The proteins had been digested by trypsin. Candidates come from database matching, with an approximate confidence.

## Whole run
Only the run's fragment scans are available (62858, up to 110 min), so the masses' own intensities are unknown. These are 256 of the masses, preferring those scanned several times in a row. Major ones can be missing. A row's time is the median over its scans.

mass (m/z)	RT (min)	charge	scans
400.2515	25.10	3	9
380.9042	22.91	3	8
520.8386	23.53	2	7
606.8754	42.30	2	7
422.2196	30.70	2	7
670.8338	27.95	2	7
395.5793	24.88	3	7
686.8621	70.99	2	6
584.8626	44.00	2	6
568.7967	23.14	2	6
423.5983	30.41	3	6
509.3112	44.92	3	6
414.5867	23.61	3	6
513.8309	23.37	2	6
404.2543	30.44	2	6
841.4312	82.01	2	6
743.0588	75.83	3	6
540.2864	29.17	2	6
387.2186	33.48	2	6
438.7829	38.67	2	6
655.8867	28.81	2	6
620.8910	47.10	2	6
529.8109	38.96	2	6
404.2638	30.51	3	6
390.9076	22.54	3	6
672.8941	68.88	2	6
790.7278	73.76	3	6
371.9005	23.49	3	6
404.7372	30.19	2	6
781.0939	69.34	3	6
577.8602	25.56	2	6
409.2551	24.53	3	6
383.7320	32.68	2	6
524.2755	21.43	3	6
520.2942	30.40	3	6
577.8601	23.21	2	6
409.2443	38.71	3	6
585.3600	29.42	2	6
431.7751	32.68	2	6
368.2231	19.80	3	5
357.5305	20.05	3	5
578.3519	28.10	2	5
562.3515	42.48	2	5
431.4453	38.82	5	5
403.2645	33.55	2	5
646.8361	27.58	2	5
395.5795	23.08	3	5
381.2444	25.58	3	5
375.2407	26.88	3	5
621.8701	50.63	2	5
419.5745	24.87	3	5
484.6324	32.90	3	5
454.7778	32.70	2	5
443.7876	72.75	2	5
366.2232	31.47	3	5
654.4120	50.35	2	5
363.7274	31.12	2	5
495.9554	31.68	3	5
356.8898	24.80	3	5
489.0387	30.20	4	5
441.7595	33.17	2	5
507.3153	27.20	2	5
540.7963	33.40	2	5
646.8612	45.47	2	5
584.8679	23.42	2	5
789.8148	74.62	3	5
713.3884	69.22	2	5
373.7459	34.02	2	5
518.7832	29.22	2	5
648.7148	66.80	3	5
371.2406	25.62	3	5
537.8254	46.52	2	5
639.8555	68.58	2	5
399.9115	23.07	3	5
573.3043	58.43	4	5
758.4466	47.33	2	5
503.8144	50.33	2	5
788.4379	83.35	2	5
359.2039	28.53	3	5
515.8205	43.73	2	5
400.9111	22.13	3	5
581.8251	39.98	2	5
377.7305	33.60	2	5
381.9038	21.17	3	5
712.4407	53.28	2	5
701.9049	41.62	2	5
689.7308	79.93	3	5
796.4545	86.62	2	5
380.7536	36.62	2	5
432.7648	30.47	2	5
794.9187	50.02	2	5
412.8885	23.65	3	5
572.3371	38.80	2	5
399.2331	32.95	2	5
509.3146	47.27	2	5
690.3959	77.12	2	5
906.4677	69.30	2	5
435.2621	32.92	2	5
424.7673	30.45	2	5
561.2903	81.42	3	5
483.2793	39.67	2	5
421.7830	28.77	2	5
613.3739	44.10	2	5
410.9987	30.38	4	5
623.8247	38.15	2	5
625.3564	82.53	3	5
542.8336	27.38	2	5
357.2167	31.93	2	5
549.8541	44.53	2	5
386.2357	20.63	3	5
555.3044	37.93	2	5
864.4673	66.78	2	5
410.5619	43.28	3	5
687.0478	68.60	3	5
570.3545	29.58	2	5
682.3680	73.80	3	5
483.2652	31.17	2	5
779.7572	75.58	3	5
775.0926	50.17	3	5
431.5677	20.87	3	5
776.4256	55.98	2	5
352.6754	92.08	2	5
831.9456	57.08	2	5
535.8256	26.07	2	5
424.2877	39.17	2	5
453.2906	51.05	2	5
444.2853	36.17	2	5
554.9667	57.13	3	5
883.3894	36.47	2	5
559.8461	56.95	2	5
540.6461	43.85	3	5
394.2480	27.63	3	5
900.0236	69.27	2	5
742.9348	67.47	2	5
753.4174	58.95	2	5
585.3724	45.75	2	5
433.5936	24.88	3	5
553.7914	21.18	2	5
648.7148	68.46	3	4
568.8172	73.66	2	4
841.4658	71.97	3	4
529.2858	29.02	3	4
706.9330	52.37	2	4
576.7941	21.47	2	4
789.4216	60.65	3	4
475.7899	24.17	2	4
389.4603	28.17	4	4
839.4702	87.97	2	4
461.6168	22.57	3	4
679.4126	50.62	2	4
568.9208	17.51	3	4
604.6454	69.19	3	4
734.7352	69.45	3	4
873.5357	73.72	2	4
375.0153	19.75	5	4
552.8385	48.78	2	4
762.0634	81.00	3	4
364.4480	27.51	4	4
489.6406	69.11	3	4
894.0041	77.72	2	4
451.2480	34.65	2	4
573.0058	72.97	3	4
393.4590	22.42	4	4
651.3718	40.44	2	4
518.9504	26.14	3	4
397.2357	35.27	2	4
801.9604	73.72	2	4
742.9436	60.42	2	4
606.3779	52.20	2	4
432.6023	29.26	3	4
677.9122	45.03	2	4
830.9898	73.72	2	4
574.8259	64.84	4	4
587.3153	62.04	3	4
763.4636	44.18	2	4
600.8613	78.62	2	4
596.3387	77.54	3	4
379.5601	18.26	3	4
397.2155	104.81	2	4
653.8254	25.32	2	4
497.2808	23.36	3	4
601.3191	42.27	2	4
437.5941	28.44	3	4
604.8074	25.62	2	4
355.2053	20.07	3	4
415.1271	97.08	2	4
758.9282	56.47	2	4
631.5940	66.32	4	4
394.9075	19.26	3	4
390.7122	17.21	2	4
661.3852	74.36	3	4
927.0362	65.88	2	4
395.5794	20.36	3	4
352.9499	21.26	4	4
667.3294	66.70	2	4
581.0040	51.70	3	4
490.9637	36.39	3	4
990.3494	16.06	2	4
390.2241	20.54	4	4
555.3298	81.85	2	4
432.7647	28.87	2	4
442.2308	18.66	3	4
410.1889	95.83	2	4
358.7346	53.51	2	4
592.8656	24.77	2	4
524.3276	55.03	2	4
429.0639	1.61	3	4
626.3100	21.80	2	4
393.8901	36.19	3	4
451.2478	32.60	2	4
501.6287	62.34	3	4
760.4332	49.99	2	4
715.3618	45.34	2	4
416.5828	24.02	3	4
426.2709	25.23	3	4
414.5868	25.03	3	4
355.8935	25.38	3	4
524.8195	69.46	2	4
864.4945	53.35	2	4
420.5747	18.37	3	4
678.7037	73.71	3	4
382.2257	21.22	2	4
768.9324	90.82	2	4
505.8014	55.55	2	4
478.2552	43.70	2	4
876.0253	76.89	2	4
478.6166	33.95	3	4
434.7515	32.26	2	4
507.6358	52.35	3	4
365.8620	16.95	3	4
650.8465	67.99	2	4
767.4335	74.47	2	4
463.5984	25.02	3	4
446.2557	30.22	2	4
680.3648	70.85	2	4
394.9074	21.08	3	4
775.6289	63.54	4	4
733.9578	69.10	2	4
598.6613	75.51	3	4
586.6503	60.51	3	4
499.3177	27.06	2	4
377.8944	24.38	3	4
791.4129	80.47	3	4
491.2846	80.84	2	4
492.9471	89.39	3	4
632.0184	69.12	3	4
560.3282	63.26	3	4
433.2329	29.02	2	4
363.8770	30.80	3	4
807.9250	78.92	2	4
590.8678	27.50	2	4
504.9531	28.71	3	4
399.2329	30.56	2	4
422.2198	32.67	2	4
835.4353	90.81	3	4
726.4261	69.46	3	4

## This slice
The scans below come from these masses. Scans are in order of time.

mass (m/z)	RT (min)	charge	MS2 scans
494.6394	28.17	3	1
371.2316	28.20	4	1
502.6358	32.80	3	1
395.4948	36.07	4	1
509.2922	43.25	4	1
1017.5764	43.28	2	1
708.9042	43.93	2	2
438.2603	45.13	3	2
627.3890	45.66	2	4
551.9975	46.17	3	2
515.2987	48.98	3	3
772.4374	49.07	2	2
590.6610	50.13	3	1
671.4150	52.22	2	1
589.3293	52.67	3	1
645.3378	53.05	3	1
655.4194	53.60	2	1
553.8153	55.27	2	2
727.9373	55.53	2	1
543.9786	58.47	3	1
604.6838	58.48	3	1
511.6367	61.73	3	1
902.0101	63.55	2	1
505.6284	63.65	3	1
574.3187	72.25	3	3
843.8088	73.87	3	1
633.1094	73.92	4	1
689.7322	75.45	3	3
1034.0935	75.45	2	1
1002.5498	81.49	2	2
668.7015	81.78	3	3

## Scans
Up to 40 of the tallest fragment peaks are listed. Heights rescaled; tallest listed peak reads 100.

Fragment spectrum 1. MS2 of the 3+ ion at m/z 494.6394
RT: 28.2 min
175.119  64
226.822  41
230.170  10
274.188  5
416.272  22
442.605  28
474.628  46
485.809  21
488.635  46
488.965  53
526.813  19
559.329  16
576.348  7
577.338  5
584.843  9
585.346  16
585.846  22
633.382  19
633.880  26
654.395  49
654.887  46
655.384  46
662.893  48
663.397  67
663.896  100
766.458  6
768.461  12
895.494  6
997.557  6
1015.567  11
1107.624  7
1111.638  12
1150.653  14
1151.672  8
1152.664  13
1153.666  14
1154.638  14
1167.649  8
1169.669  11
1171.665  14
Match: (tmtpro)-K(tmtpro)ADEVRR, strong, 90%
Ions assigned: 175.119 is y1; 488.635 is precursor-H2O 3+; 488.965 is precursor-NH3 3+; 526.813 is b4 2+; 559.329 is y4; 576.348 is b5 2+; 654.395 is b6 2+

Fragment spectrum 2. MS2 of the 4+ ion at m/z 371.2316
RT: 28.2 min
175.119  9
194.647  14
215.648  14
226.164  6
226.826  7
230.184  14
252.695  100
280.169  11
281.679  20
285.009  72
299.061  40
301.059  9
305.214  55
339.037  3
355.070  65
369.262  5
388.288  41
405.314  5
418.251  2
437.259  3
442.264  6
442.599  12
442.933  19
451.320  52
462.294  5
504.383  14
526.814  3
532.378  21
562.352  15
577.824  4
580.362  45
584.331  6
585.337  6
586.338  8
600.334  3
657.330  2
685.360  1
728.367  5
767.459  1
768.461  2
Match: (tmtpro)-K(tmtpro)ADEVRR, strong, 90%
Ions assigned: 175.119 is y1; 215.648 is y3 2+; 280.169 is y4 2+; 305.214 is cleaved tag; 369.262 is b1 2+; 462.294 is b3 2+; 526.814 is b4 2+; 657.330 is y5-NH3; 728.367 is y6-NH3

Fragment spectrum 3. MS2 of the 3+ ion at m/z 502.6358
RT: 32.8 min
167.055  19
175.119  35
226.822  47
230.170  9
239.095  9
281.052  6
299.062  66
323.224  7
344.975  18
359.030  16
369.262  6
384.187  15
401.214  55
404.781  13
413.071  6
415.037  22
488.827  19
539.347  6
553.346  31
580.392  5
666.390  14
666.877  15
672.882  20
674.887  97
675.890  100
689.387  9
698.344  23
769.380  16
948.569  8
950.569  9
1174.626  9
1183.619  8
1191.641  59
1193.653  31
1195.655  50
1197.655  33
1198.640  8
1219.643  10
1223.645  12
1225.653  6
Match: (tmtpro)-K(tmtpro)APAEPQ(deam)R, very strong, 98%
Ions assigned: 175.119 is y1; 369.262 is b1 2+; 384.187 is y3-NH3; 401.214 is y3; 404.781 is b2 2+; 488.827 is b4 2+; 553.346 is b5 2+; 666.390 is b7 2+; 698.344 is y6; 769.380 is y7

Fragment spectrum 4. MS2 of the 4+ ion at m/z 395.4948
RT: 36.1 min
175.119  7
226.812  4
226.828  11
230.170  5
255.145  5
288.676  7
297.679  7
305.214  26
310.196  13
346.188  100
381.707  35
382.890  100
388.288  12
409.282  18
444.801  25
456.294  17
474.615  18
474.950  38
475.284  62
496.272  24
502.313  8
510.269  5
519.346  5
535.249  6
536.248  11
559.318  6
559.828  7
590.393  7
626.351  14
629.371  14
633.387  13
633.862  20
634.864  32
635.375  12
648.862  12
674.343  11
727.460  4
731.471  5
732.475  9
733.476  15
Match: (tmtpro)-RDDAPLRK(tmtpro), very strong, 98%
Ions assigned: 288.676 is b2 2+; 305.214 is cleaved tag; 346.188 is b3 2+; 381.707 is b4 2+; 409.282 is y4 2+; 444.801 is y5 2+; 502.313 is y6 2+; 559.318 is b2-NH3; 559.828 is y7 2+; 590.393 is y2-NH3; 674.343 is b3-NH3

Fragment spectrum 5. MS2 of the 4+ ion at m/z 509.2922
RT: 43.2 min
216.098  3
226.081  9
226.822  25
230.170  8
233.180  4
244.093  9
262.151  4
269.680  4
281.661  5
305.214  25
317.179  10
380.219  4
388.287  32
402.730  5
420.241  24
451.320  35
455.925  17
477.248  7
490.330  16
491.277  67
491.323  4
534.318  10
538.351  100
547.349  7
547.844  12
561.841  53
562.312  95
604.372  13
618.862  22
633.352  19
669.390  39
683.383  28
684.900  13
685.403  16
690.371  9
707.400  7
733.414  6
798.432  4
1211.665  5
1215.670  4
Match: (tmtpro)-DAAAGK(tmtpro)NEMSK(tmtpro), very strong, 99%
Ions assigned: 216.098 is internal NE-CO; 226.081 is internal NE-H2O; 244.093 is internal NE; 269.680 is y2 2+; 305.214 is cleaved tag; 420.241 is b1; 451.320 is y1; 490.330 is internal GK(tmtpro); 491.277 is b2; 534.318 is a3; 538.351 is y2; 547.349 is internal K(tmtpro)N; 561.841 is b6 2+; 562.312 is b3; 604.372 is internal GK(tmtpro)N; 618.862 is b7 2+; 633.352 is b4; 669.390 is y3; 683.383 is b8 2+; 690.371 is b5; 733.414 is internal GK(tmtpro)NE; 798.432 is y4

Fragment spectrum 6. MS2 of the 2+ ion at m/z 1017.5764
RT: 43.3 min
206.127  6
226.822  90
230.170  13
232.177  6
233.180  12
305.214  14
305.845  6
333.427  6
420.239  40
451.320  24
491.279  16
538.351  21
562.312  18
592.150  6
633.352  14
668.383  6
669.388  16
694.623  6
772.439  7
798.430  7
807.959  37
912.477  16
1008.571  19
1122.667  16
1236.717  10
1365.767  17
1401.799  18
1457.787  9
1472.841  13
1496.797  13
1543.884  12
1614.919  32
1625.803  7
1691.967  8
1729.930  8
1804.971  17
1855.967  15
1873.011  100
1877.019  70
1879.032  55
Same neutral mass as scan 5, at another charge and at about the same time. Recurring here: scan 5's b1, b2, b3, b4, y1, y2, y3 and y4.
Match: (tmtpro)-DAAAGK(tmtpro)NEMSK(tmtpro), very strong, 99%
Ions assigned: 305.214 is cleaved tag; 420.239 is b1; 451.320 is y1; 491.279 is b2; 538.351 is y2; 562.312 is b3; 633.352 is b4; 669.388 is y3; 772.439 is y9 2+; 798.430 is y4; 807.959 is y10 2+; 912.477 is y5; 1008.571 is precursor-H2O 2+; 1122.667 is b6; 1236.717 is b7; 1365.767 is b8; 1401.799 is y7; 1472.841 is y8; 1496.797 is b9; 1543.884 is y9; 1614.919 is y10

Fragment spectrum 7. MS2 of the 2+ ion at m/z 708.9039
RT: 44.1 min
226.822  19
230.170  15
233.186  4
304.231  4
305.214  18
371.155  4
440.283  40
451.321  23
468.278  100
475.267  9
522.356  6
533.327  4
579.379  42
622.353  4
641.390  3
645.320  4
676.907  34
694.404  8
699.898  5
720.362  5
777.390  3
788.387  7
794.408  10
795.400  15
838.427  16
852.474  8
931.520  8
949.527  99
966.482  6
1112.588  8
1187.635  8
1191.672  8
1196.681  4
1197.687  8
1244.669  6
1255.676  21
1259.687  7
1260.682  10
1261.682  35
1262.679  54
Match: (tmtpro)-YPGTDGAK(tmtpro), very strong, 99%
Ions assigned: 305.214 is cleaved tag; 371.155 is internal PGTD; 440.283 is a1; 451.321 is y1; 468.278 is b1; 475.267 is y7 2+; 522.356 is y2; 579.379 is y3; 622.353 is b3; 694.404 is y4; 699.898 is precursor-H2O 2+; 838.427 is b5; 852.474 is y6; 931.520 is y7-H2O; 949.527 is y7; 966.482 is b7

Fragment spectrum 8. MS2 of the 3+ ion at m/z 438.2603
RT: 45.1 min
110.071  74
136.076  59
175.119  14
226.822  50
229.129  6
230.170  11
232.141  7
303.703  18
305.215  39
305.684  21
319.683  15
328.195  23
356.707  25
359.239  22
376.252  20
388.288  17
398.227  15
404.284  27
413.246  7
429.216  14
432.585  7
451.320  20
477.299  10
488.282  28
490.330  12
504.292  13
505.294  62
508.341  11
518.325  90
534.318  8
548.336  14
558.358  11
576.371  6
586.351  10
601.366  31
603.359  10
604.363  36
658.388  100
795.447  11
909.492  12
Match: (tmtpro)-VNHGLELAR, very strong, 99%
Ions assigned: 110.071 is imm H; 175.119 is y1; 229.129 is y2-NH3; 305.215 is cleaved tag; 319.683 is b3-NH3 2+; 328.195 is b3 2+; 356.707 is b4 2+; 359.239 is y3; 398.227 is y7 2+; 404.284 is b1; 413.246 is b5 2+; 432.585 is precursor-NH3 3+; 488.282 is y4; 490.330 is a2; 518.325 is b2; 601.366 is y5; 658.388 is y6; 795.447 is y7; 909.492 is y8

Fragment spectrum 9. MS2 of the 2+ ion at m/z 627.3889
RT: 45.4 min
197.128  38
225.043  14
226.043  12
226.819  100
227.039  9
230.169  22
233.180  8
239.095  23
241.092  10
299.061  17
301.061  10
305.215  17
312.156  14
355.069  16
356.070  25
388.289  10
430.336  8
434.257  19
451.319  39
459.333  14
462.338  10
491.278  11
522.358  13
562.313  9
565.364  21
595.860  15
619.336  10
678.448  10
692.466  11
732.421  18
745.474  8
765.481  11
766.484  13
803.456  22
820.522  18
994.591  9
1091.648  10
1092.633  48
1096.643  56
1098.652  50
Match: (tmtpro)-EGAGLAK(tmtpro), very strong, 99%
Ions assigned: 305.215 is cleaved tag; 434.257 is b1; 451.319 is y1; 491.278 is b2; 522.358 is y2; 562.313 is b3; 619.336 is b4; 692.466 is y4; 732.421 is b5; 803.456 is b6; 820.522 is y6

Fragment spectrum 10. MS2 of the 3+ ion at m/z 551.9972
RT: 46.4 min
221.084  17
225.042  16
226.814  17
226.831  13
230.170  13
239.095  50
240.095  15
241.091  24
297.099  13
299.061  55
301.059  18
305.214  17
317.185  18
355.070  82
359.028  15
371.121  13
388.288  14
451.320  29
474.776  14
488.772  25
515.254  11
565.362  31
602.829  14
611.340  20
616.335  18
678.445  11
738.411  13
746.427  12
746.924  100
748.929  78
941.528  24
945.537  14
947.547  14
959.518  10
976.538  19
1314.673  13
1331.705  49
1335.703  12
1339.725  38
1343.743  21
Match: (tmtpro)-GRDITEINK(tmtpro), very strong, 99%
Ions assigned: 305.214 is cleaved tag; 317.185 is b3 2+; 451.320 is y1; 488.772 is b6 2+; 565.362 is y2; 616.335 is b3-NH3; 678.445 is y3; 959.518 is b6-NH3; 976.538 is b6

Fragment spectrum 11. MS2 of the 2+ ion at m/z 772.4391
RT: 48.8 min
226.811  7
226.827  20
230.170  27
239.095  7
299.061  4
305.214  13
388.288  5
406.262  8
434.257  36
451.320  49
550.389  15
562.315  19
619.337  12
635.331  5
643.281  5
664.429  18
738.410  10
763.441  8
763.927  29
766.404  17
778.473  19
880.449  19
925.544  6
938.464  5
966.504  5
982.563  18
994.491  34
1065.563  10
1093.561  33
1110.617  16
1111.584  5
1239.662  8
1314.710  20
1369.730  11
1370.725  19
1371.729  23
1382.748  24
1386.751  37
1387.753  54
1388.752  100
Match: (tmtpro)-EQGFNNVK(tmtpro), very strong, 99%
Ions assigned: 305.214 is cleaved tag; 406.262 is a1; 434.257 is b1; 451.320 is y1; 550.389 is y2; 562.315 is b2; 619.337 is b3; 664.429 is y3; 738.410 is a4; 763.441 is precursor-H2O 2+; 763.927 is precursor-NH3 2+; 766.404 is b4; 778.473 is y4; 880.449 is b5; 925.544 is y5; 982.563 is y6; 994.491 is b6; 1065.563 is a7; 1093.561 is b7; 1110.617 is y7

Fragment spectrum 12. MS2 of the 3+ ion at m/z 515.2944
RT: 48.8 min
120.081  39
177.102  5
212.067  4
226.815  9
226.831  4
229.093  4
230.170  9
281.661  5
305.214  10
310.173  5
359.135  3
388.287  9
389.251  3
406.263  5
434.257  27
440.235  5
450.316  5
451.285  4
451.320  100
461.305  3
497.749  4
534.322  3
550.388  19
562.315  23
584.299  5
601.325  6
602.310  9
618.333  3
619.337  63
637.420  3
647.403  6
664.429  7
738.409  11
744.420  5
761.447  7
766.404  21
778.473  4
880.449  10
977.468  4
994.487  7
The same neutral mass as scan 11, in a different charge state and at about the same time. Recurring here: scan 11's b3, b4, b5, b6, y1, y2, y3 and y4.
Match: (tmtpro)-EQGFNNVK(tmtpro), very strong, 99%
Ions assigned: 120.081 is imm F; 229.093 is internal NN; 305.214 is cleaved tag; 406.263 is a1; 434.257 is b1; 451.320 is y1; 534.322 is a2; 550.388 is y2; 562.315 is b2; 601.325 is b3-H2O; 602.310 is b3-NH3; 619.337 is b3; 647.403 is y3-NH3; 664.429 is y3; 738.409 is a4; 761.447 is y4-NH3; 766.404 is b4; 778.473 is y4; 880.449 is b5; 977.468 is b6-NH3; 994.487 is b6

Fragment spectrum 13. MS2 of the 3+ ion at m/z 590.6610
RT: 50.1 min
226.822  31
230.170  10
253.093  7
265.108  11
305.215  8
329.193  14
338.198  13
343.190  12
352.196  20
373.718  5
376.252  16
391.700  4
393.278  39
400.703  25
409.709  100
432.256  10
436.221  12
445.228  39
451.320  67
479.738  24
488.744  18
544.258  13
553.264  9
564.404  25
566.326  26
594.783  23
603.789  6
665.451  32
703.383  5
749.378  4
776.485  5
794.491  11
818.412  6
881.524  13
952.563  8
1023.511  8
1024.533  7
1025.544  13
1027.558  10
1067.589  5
Match: (tmtpro)-AW(kyn)HDASETIK(tmtpro), strong, 90%
Ions assigned: 253.093 is internal HD; 305.215 is cleaved tag; 343.190 is b3-H2O 2+; 352.196 is b3 2+; 376.252 is b1; 400.703 is b4-H2O 2+; 409.709 is b4 2+; 436.221 is b5-H2O 2+; 445.228 is b5 2+; 451.320 is y1; 479.738 is b6-H2O 2+; 488.744 is b6 2+; 544.258 is b7-H2O 2+; 553.264 is b7 2+; 564.404 is y2; 566.326 is b2; 594.783 is b8-H2O 2+; 603.789 is b8 2+; 665.451 is y3; 703.383 is b3; 776.485 is y4-H2O; 794.491 is y4; 818.412 is b4; 881.524 is y5; 952.563 is y6; 1067.589 is y7

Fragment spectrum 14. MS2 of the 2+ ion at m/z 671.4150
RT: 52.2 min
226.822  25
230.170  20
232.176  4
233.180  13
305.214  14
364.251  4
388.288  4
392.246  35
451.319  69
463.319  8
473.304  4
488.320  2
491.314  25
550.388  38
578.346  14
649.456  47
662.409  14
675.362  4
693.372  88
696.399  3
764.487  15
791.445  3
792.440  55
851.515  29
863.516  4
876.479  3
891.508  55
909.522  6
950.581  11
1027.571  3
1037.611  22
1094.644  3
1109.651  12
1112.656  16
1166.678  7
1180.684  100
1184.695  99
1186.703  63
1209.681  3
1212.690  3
Match: (tmtpro)-SVSDVVK(tmtpro), very strong, 99%
Ions assigned: 305.214 is cleaved tag; 364.251 is a1; 392.246 is b1; 451.319 is y1; 463.319 is a2; 473.304 is b2-H2O; 491.314 is b2; 550.388 is y2; 578.346 is b3; 649.456 is y3; 662.409 is precursor-H2O 2+; 675.362 is b4-H2O; 693.372 is b4; 764.487 is y4; 792.440 is b5; 851.515 is y5; 863.516 is a6; 891.508 is b6; 950.581 is y6

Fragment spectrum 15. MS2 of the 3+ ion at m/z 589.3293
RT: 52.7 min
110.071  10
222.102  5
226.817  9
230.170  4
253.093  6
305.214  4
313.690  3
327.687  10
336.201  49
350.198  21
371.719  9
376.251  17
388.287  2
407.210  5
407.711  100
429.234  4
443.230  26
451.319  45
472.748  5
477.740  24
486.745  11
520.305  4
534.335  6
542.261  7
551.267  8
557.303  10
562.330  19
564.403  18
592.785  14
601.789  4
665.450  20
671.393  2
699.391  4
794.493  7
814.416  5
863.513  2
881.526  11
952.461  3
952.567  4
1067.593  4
Against scan 13, the neutral mass is about 4.00 Da lighter. Shared peaks include that scan's b1, y1, y2, y3, y4, y5, y6 and y7. Shifted by that mass, divided by the ion's charge: scan 13's b2 to 562.330, b3 to 699.391, b3 2+ to 350.198, b4 to 814.416, b4 2+ to 407.711.
Match: (tmtpro)-AWHDASETIK(tmtpro), very strong, 99%
Ions assigned: 110.071 is imm H; 253.093 is internal HD; 305.214 is cleaved tag; 350.198 is b3 2+; 376.251 is b1; 407.711 is b4 2+; 443.230 is b5 2+; 451.319 is y1; 477.740 is b6-H2O 2+; 486.745 is b6 2+; 534.335 is a2; 542.261 is b7-H2O 2+; 551.267 is b7 2+; 562.330 is b2; 564.403 is y2; 592.785 is b8-H2O 2+; 601.789 is b8 2+; 665.450 is y3; 671.393 is a3; 699.391 is b3; 794.493 is y4; 814.416 is b4; 863.513 is y5-H2O; 881.526 is y5; 952.567 is y6; 1067.593 is y7

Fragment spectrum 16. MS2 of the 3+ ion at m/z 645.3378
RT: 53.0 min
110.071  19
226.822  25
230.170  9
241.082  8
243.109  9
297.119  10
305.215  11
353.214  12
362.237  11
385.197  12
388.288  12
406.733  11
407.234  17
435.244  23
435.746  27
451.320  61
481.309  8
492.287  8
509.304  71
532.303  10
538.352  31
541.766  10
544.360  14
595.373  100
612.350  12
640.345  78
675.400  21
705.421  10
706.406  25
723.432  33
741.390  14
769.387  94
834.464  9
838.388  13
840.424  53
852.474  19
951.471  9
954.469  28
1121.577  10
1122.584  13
Match: (tmtpro)-GFMEANQEQGSK(tmtpro), very strong, 99%
Ions assigned: 243.109 is internal NQ; 305.215 is cleaved tag; 353.214 is y4-H2O 2+; 362.237 is b1; 451.320 is y1; 481.309 is a2; 509.304 is b2; 538.352 is y2; 595.373 is y3; 612.350 is a3; 640.345 is b3; 705.421 is y4-H2O; 706.406 is y4-NH3; 723.432 is y4; 741.390 is a4; 769.387 is b4; 834.464 is y5-H2O; 840.424 is b5; 852.474 is y5; 954.469 is b6

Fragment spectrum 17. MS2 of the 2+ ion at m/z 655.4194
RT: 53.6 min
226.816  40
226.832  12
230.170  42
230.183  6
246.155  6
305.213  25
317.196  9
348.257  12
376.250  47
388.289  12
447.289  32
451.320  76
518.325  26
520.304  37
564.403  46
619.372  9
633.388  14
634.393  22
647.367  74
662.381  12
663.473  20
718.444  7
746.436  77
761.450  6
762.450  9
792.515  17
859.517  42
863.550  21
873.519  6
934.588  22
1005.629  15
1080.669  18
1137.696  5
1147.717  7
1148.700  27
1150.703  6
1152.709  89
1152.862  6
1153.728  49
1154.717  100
Match: (tmtpro)-AAAEVIK(tmtpro), strong, 95%
Ions assigned: 305.213 is cleaved tag; 348.257 is a1; 376.250 is b1; 447.289 is b2; 451.320 is y1; 518.325 is b3; 564.403 is y2; 619.372 is a4; 647.367 is b4; 663.473 is y3; 718.444 is a5; 746.436 is b5; 792.515 is y4; 859.517 is b6; 863.550 is y5; 934.588 is y6

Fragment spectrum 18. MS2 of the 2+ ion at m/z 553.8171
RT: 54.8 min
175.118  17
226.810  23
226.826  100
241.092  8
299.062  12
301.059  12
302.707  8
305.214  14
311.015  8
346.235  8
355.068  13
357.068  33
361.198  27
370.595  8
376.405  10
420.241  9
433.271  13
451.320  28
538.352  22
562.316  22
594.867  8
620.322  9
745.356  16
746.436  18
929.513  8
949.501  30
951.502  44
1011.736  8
Match: unknown

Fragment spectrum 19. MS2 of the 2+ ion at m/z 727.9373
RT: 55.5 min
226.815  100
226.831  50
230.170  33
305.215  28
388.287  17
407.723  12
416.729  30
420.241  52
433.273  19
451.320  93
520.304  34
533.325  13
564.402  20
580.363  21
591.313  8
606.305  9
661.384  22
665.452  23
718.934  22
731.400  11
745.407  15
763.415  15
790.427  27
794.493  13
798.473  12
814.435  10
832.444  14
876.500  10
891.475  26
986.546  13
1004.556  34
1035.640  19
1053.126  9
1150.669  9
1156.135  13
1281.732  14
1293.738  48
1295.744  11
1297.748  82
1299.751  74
Match: (tmtpro)-DIQQ(deam)TIK(tmtpro), very strong, 99%
Ions assigned: 305.215 is cleaved tag; 420.241 is b1; 451.320 is y1; 533.325 is b2; 564.402 is y2; 661.384 is b3; 665.452 is y3; 718.934 is precursor-H2O 2+; 790.427 is b4; 794.493 is y4; 891.475 is b5; 986.546 is b6-H2O; 1004.556 is b6; 1035.640 is y6

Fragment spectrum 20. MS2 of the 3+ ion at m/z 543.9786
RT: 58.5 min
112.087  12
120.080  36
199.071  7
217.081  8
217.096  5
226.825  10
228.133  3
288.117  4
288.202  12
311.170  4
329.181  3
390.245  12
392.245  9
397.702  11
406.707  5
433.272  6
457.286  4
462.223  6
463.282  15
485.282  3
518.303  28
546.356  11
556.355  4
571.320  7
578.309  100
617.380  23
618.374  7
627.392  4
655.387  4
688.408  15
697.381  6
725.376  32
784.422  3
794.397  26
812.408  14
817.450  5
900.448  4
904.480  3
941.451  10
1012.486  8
Match: (tmtpro)-AGIAINGSAPADIR, strong, 90%
Ions assigned: 112.087 is imm R-NH3; 288.202 is y2; 433.272 is b2; 546.356 is b3; 571.320 is y5; 900.448 is y9

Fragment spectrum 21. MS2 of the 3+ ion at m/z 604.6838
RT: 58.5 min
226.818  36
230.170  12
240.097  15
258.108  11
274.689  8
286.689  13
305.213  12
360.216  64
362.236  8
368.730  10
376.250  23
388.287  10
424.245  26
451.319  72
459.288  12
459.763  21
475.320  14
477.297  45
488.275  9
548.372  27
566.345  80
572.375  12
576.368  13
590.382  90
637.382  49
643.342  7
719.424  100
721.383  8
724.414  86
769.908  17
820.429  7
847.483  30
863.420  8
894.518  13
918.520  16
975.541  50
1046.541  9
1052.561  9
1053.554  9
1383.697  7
Match: (tmtpro)-ATLEQAGLSADK(tmtpro), very strong, 99%
Ions assigned: 240.097 is internal EQ-H2O; 258.108 is internal EQ; 305.213 is cleaved tag; 376.250 is b1; 451.319 is y1; 459.288 is b2-H2O; 477.297 is b2; 566.345 is y2; 572.375 is b3-H2O; 590.382 is b3; 637.382 is y3; 719.424 is b4; 724.414 is y4; 847.483 is b5; 894.518 is y6; 918.520 is b6; 975.541 is b7

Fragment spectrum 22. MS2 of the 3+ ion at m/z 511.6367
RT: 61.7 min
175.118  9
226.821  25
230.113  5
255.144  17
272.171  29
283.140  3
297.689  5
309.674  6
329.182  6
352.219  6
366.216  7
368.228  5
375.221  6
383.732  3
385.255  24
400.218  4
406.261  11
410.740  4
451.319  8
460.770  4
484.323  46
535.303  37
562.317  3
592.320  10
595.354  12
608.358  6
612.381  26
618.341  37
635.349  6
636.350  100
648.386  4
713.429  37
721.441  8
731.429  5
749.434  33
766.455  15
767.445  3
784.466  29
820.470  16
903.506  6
Match: (tmtpro)-TETIATQVIPR, very strong, 99%
Ions assigned: 175.118 is y1; 230.113 is internal TQ; 255.144 is y2-NH3; 272.171 is y2; 329.182 is internal TQV; 368.228 is y3-NH3; 383.732 is y7-H2O 2+; 385.255 is y3; 400.218 is internal ATQV; 406.261 is b1; 484.323 is y4; 535.303 is b2; 595.354 is y5-NH3; 608.358 is a3; 612.381 is y5; 618.341 is b3-H2O; 636.350 is b3; 713.429 is y6; 721.441 is a4; 731.429 is b4-H2O; 749.434 is b4; 766.455 is y7-H2O; 767.445 is y7-NH3; 784.466 is y7; 820.470 is b5; 903.506 is b6-H2O

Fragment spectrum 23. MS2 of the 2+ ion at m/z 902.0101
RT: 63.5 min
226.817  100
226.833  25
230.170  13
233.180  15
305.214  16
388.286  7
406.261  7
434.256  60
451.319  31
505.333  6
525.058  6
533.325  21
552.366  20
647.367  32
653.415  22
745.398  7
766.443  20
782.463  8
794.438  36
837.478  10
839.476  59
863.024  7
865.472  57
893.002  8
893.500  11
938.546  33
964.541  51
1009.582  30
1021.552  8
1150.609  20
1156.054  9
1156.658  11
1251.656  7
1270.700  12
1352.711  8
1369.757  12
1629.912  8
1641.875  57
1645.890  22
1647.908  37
Match: (tmtpro)-EVNFAVGETTK(tmtpro), very strong, 99%
Ions assigned: 305.214 is cleaved tag; 406.261 is a1; 434.256 is b1; 451.319 is y1; 505.333 is a2; 533.325 is b2; 552.366 is y2; 647.367 is b3; 653.415 is y3; 766.443 is a4; 782.463 is y4; 794.438 is b4; 837.478 is a5; 839.476 is y5; 865.472 is b5; 893.002 is precursor-H2O 2+; 893.500 is precursor-NH3 2+; 938.546 is y6; 964.541 is b6; 1009.582 is y7; 1021.552 is b7; 1150.609 is b8; 1156.658 is y8; 1251.656 is b9; 1270.700 is y9; 1352.711 is b10; 1369.757 is y10

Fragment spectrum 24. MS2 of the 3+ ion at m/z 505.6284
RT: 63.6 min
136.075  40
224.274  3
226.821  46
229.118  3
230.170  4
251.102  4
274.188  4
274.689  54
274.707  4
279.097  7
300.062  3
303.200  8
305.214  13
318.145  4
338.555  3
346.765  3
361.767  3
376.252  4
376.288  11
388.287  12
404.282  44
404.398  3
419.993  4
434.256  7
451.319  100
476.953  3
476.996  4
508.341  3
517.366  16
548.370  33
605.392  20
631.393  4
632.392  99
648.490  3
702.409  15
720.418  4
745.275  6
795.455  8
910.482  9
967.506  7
Match: (tmtpro)-VLDYDGPK(tmtpro), very strong, 99%
Ions assigned: 136.075 is imm Y; 229.118 is internal LD; 251.102 is internal DY-CO; 274.689 is y2 2+; 279.097 is internal DY; 303.200 is y3 2+; 305.214 is cleaved tag; 376.288 is a1; 404.282 is b1; 451.319 is y1; 517.366 is b2; 548.370 is y2; 605.392 is y3; 632.392 is b3; 702.409 is y4-H2O; 720.418 is y4; 795.455 is b4; 910.482 is b5; 967.506 is b6

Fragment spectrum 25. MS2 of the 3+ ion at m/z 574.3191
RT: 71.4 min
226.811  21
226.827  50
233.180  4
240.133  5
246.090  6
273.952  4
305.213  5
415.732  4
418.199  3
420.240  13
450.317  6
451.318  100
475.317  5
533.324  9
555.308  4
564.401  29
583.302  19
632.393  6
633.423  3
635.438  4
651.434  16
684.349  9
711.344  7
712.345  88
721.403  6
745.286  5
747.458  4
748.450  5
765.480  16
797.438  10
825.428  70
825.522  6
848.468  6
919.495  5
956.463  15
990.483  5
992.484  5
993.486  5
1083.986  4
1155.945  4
Match: (tmtpro)-DYELMNSIK(tmtpro), very strong, 99%
Ions assigned: 246.090 is internal MN; 305.213 is cleaved tag; 420.240 is b1; 451.318 is y1; 555.308 is a2; 564.401 is y2; 583.302 is b2; 633.423 is y3-H2O; 651.434 is y3; 684.349 is a3; 712.345 is b3; 747.458 is y4-H2O; 748.450 is y4-NH3; 765.480 is y4; 797.438 is a4; 825.428 is b4; 956.463 is b5

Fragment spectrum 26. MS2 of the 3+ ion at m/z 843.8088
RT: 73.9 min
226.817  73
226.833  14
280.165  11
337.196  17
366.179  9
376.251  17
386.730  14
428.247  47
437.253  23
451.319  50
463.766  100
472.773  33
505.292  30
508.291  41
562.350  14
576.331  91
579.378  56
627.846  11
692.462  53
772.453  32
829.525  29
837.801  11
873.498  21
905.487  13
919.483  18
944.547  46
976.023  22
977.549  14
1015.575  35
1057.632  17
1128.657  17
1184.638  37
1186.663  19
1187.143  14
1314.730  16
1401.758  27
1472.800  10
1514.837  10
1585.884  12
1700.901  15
Match: (tmtpro)-AEAPVTAALSGAEIDHLQK(tmtpro), very strong, 99%
Ions assigned: 366.179 is internal IDH; 376.251 is b1; 451.319 is y1; 463.766 is y5-H2O 2+; 472.773 is y5 2+; 505.292 is b2; 562.350 is y2-NH3; 576.331 is b3; 579.378 is y2; 692.462 is y3; 772.453 is b5; 829.525 is y4; 837.801 is precursor-H2O 3+; 873.498 is b6; 919.483 is b16 2+; 944.547 is b7; 976.023 is b17 2+; 977.549 is y16 2+; 1015.575 is b8; 1057.632 is y6; 1128.657 is b9; 1186.663 is y7; 1314.730 is y9; 1401.758 is y10; 1472.800 is b13; 1514.837 is y11; 1585.884 is b14; 1700.901 is b15

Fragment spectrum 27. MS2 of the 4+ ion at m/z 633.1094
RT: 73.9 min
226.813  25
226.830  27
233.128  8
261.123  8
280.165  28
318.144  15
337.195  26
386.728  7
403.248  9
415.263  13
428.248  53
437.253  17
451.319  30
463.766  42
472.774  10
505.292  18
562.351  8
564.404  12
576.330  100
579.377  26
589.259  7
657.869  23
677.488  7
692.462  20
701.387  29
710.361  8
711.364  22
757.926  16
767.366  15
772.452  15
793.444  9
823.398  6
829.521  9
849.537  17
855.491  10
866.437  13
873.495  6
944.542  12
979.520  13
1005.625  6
Same neutral mass as scan 26, in a different charge state and at about the same time. Recurring here: scan 26's b5, b6, b7, y1, y2, y3, y4 and y5 2+.
Match: (tmtpro)-AEAPVTAALSGAEIDHLQK(tmtpro), very strong, 99%
Ions assigned: 415.263 is y4 2+; 451.319 is y1; 472.774 is y5 2+; 505.292 is b2; 562.351 is y2-NH3; 576.330 is b3; 579.377 is y2; 657.869 is y9 2+; 692.462 is y3; 701.387 is y10 2+; 757.926 is y11 2+; 772.452 is b5; 793.444 is y12 2+; 829.521 is y4; 855.491 is b6-H2O; 873.495 is b6; 944.542 is b7
Another precursor seems to contribute: (tmtpro)-DYQPLLVSQVYDR (3+), giving 711.364 is b3; 767.366 is y6; 866.437 is y7; 979.520 is y8

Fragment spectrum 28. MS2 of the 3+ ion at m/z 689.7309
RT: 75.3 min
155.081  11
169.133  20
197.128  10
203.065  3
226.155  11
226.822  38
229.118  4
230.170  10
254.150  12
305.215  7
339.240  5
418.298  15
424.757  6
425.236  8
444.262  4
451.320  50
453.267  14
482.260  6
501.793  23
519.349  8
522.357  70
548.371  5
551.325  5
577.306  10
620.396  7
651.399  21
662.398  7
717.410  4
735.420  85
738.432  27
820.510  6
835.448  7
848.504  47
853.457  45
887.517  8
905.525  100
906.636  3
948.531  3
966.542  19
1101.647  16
Match: (tmtpro)-LTTDIGPVIDSEAK(tmtpro), very strong, 99%
Ions assigned: 155.081 is internal GP; 169.133 is internal PV-CO; 197.128 is internal PV; 203.065 is internal DS; 229.118 is internal DI; 254.150 is internal GPV; 305.215 is cleaved tag; 418.298 is b1; 425.236 is internal PVID; 451.320 is y1; 519.349 is b2; 522.357 is y2; 620.396 is b3; 651.399 is y3; 717.410 is b4-H2O; 735.420 is b4; 738.432 is y4; 820.510 is a5; 835.448 is y5-H2O; 848.504 is b5; 853.457 is y5; 887.517 is b6-H2O; 905.525 is b6; 948.531 is y6-H2O; 966.542 is y6; 1101.647 is b8

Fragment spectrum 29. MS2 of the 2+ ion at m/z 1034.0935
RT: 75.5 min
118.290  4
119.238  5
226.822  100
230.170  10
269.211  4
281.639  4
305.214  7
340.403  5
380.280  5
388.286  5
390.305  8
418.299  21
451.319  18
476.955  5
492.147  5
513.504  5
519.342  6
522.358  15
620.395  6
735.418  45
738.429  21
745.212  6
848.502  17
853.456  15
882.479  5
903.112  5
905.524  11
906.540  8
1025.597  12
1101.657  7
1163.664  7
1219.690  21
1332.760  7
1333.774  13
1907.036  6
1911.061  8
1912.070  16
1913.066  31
Same neutral mass as scan 28, in a different charge state and at about the same time. Recurring here: that scan's b4, b5, b6, b8, y1, y2, y4 and y5.
Match: (tmtpro)-LTTDIGPVIDSEAK(tmtpro), very strong, 99%
Ions assigned: 305.214 is cleaved tag; 390.305 is a1; 418.299 is b1; 451.319 is y1; 519.342 is b2; 522.358 is y2; 620.395 is b3; 735.418 is b4; 738.429 is y4; 848.502 is b5; 853.456 is y5; 905.524 is b6; 1025.597 is precursor-NH3 2+; 1101.657 is b8; 1219.690 is y9; 1332.760 is y10

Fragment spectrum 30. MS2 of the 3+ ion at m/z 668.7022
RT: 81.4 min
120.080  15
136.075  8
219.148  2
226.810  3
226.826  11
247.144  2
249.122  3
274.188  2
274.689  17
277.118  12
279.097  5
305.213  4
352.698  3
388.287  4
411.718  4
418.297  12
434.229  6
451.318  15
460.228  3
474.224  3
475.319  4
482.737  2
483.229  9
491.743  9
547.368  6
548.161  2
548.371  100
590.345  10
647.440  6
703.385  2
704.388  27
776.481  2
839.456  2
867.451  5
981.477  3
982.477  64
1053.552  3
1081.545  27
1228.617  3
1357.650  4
Match: (tmtpro)-LGDNYDVFEVPK(tmtpro), very strong, 99%
Ions assigned: 120.080 is imm F; 136.075 is imm Y; 219.148 is internal VF-CO; 247.144 is internal VF; 249.122 is internal FE-CO; 274.689 is y2 2+; 277.118 is internal FE; 279.097 is internal YD; 305.213 is cleaved tag; 418.297 is b1; 451.318 is y1; 475.319 is b2; 548.371 is y2; 590.345 is b3; 647.440 is y3; 704.388 is b4; 776.481 is y4; 839.456 is a5; 867.451 is b5; 982.477 is b6; 1053.552 is a7; 1081.545 is b7; 1228.617 is b8; 1357.650 is b9

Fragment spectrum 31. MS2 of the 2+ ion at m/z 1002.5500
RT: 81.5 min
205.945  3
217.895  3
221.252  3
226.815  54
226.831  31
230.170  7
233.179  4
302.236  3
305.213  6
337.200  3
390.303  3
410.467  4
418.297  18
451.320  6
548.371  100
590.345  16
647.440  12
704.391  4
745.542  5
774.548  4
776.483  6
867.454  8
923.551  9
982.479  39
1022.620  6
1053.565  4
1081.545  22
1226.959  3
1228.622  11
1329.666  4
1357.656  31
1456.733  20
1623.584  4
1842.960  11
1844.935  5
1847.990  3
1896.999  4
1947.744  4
Same neutral mass as scan 30, in a different charge state and at about the same time. The peaks in common include that scan's b6, b7, b8, b9, y1, y2, y3 and y4.
Match: (tmtpro)-LGDNYDVFEVPK(tmtpro), very strong, 99%
Ions assigned: 305.213 is cleaved tag; 390.303 is a1; 418.297 is b1; 451.320 is y1; 548.371 is y2; 590.345 is b3; 647.440 is y3; 704.391 is b4; 776.483 is y4; 867.454 is b5; 923.551 is y5; 982.479 is b6; 1022.620 is y6; 1081.545 is b7; 1228.622 is b8; 1329.666 is a9; 1357.656 is b9; 1456.733 is b10

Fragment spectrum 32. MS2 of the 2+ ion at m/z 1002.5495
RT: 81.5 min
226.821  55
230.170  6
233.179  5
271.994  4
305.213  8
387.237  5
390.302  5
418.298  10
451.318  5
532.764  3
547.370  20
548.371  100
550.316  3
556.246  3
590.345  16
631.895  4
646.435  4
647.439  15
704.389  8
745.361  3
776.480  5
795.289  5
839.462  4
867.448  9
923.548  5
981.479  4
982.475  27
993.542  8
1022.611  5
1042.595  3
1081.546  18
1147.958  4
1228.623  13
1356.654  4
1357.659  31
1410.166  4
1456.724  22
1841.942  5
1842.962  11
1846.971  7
The same neutral mass as scan 30, at another charge and at about the same time. Recurring here: scan 30's b6, b7, b8, b9, y1, y2, y3 and y4.
Match: (tmtpro)-LGDNYDVFEVPK(tmtpro), very strong, 99%
Ions assigned: 305.213 is cleaved tag; 390.302 is a1; 418.298 is b1; 451.318 is y1; 548.371 is y2; 590.345 is b3; 647.439 is y3; 704.389 is b4; 776.480 is y4; 867.448 is b5; 923.548 is y5; 982.475 is b6; 993.542 is precursor-H2O 2+; 1022.611 is y6; 1081.546 is b7; 1228.623 is b8; 1357.659 is b9; 1456.724 is b10

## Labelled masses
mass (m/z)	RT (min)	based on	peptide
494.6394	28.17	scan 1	(tmtpro)-K(tmtpro)ADEVRR
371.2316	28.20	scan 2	(tmtpro)-K(tmtpro)ADEVRR
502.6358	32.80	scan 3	(tmtpro)-K(tmtpro)APAEPQ(deam)R
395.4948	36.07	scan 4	(tmtpro)-RDDAPLRK(tmtpro)
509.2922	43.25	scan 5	(tmtpro)-DAAAGK(tmtpro)NEMSK(tmtpro)
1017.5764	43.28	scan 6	(tmtpro)-DAAAGK(tmtpro)NEMSK(tmtpro)
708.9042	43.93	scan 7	(tmtpro)-YPGTDGAK(tmtpro)
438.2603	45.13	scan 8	(tmtpro)-VNHGLELAR
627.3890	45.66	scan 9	(tmtpro)-EGAGLAK(tmtpro)
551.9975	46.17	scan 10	(tmtpro)-GRDITEINK(tmtpro)
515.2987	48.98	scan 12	(tmtpro)-EQGFNNVK(tmtpro)
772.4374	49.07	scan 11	(tmtpro)-EQGFNNVK(tmtpro)
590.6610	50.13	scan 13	(tmtpro)-AW(kyn)HDASETIK(tmtpro)
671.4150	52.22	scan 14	(tmtpro)-SVSDVVK(tmtpro)
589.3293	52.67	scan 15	(tmtpro)-AWHDASETIK(tmtpro)
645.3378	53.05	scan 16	(tmtpro)-GFMEANQEQGSK(tmtpro)
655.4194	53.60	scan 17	(tmtpro)-AAAEVIK(tmtpro)
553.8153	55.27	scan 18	unassigned
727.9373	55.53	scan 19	(tmtpro)-DIQQ(deam)TIK(tmtpro)
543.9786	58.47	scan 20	(tmtpro)-AGIAINGSAPADIR
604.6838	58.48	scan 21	(tmtpro)-ATLEQAGLSADK(tmtpro)
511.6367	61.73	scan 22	(tmtpro)-TETIATQVIPR
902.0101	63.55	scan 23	(tmtpro)-EVNFAVGETTK(tmtpro)
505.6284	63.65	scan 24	(tmtpro)-VLDYDGPK(tmtpro)
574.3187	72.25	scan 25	(tmtpro)-DYELMNSIK(tmtpro)
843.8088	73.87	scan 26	(tmtpro)-AEAPVTAALSGAEIDHLQK(tmtpro)
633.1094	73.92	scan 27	(tmtpro)-AEAPVTAALSGAEIDHLQK(tmtpro)
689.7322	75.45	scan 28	(tmtpro)-LTTDIGPVIDSEAK(tmtpro)
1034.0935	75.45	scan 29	(tmtpro)-LTTDIGPVIDSEAK(tmtpro)
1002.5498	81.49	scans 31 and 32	(tmtpro)-LGDNYDVFEVPK(tmtpro)
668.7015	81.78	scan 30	(tmtpro)-LGDNYDVFEVPK(tmtpro)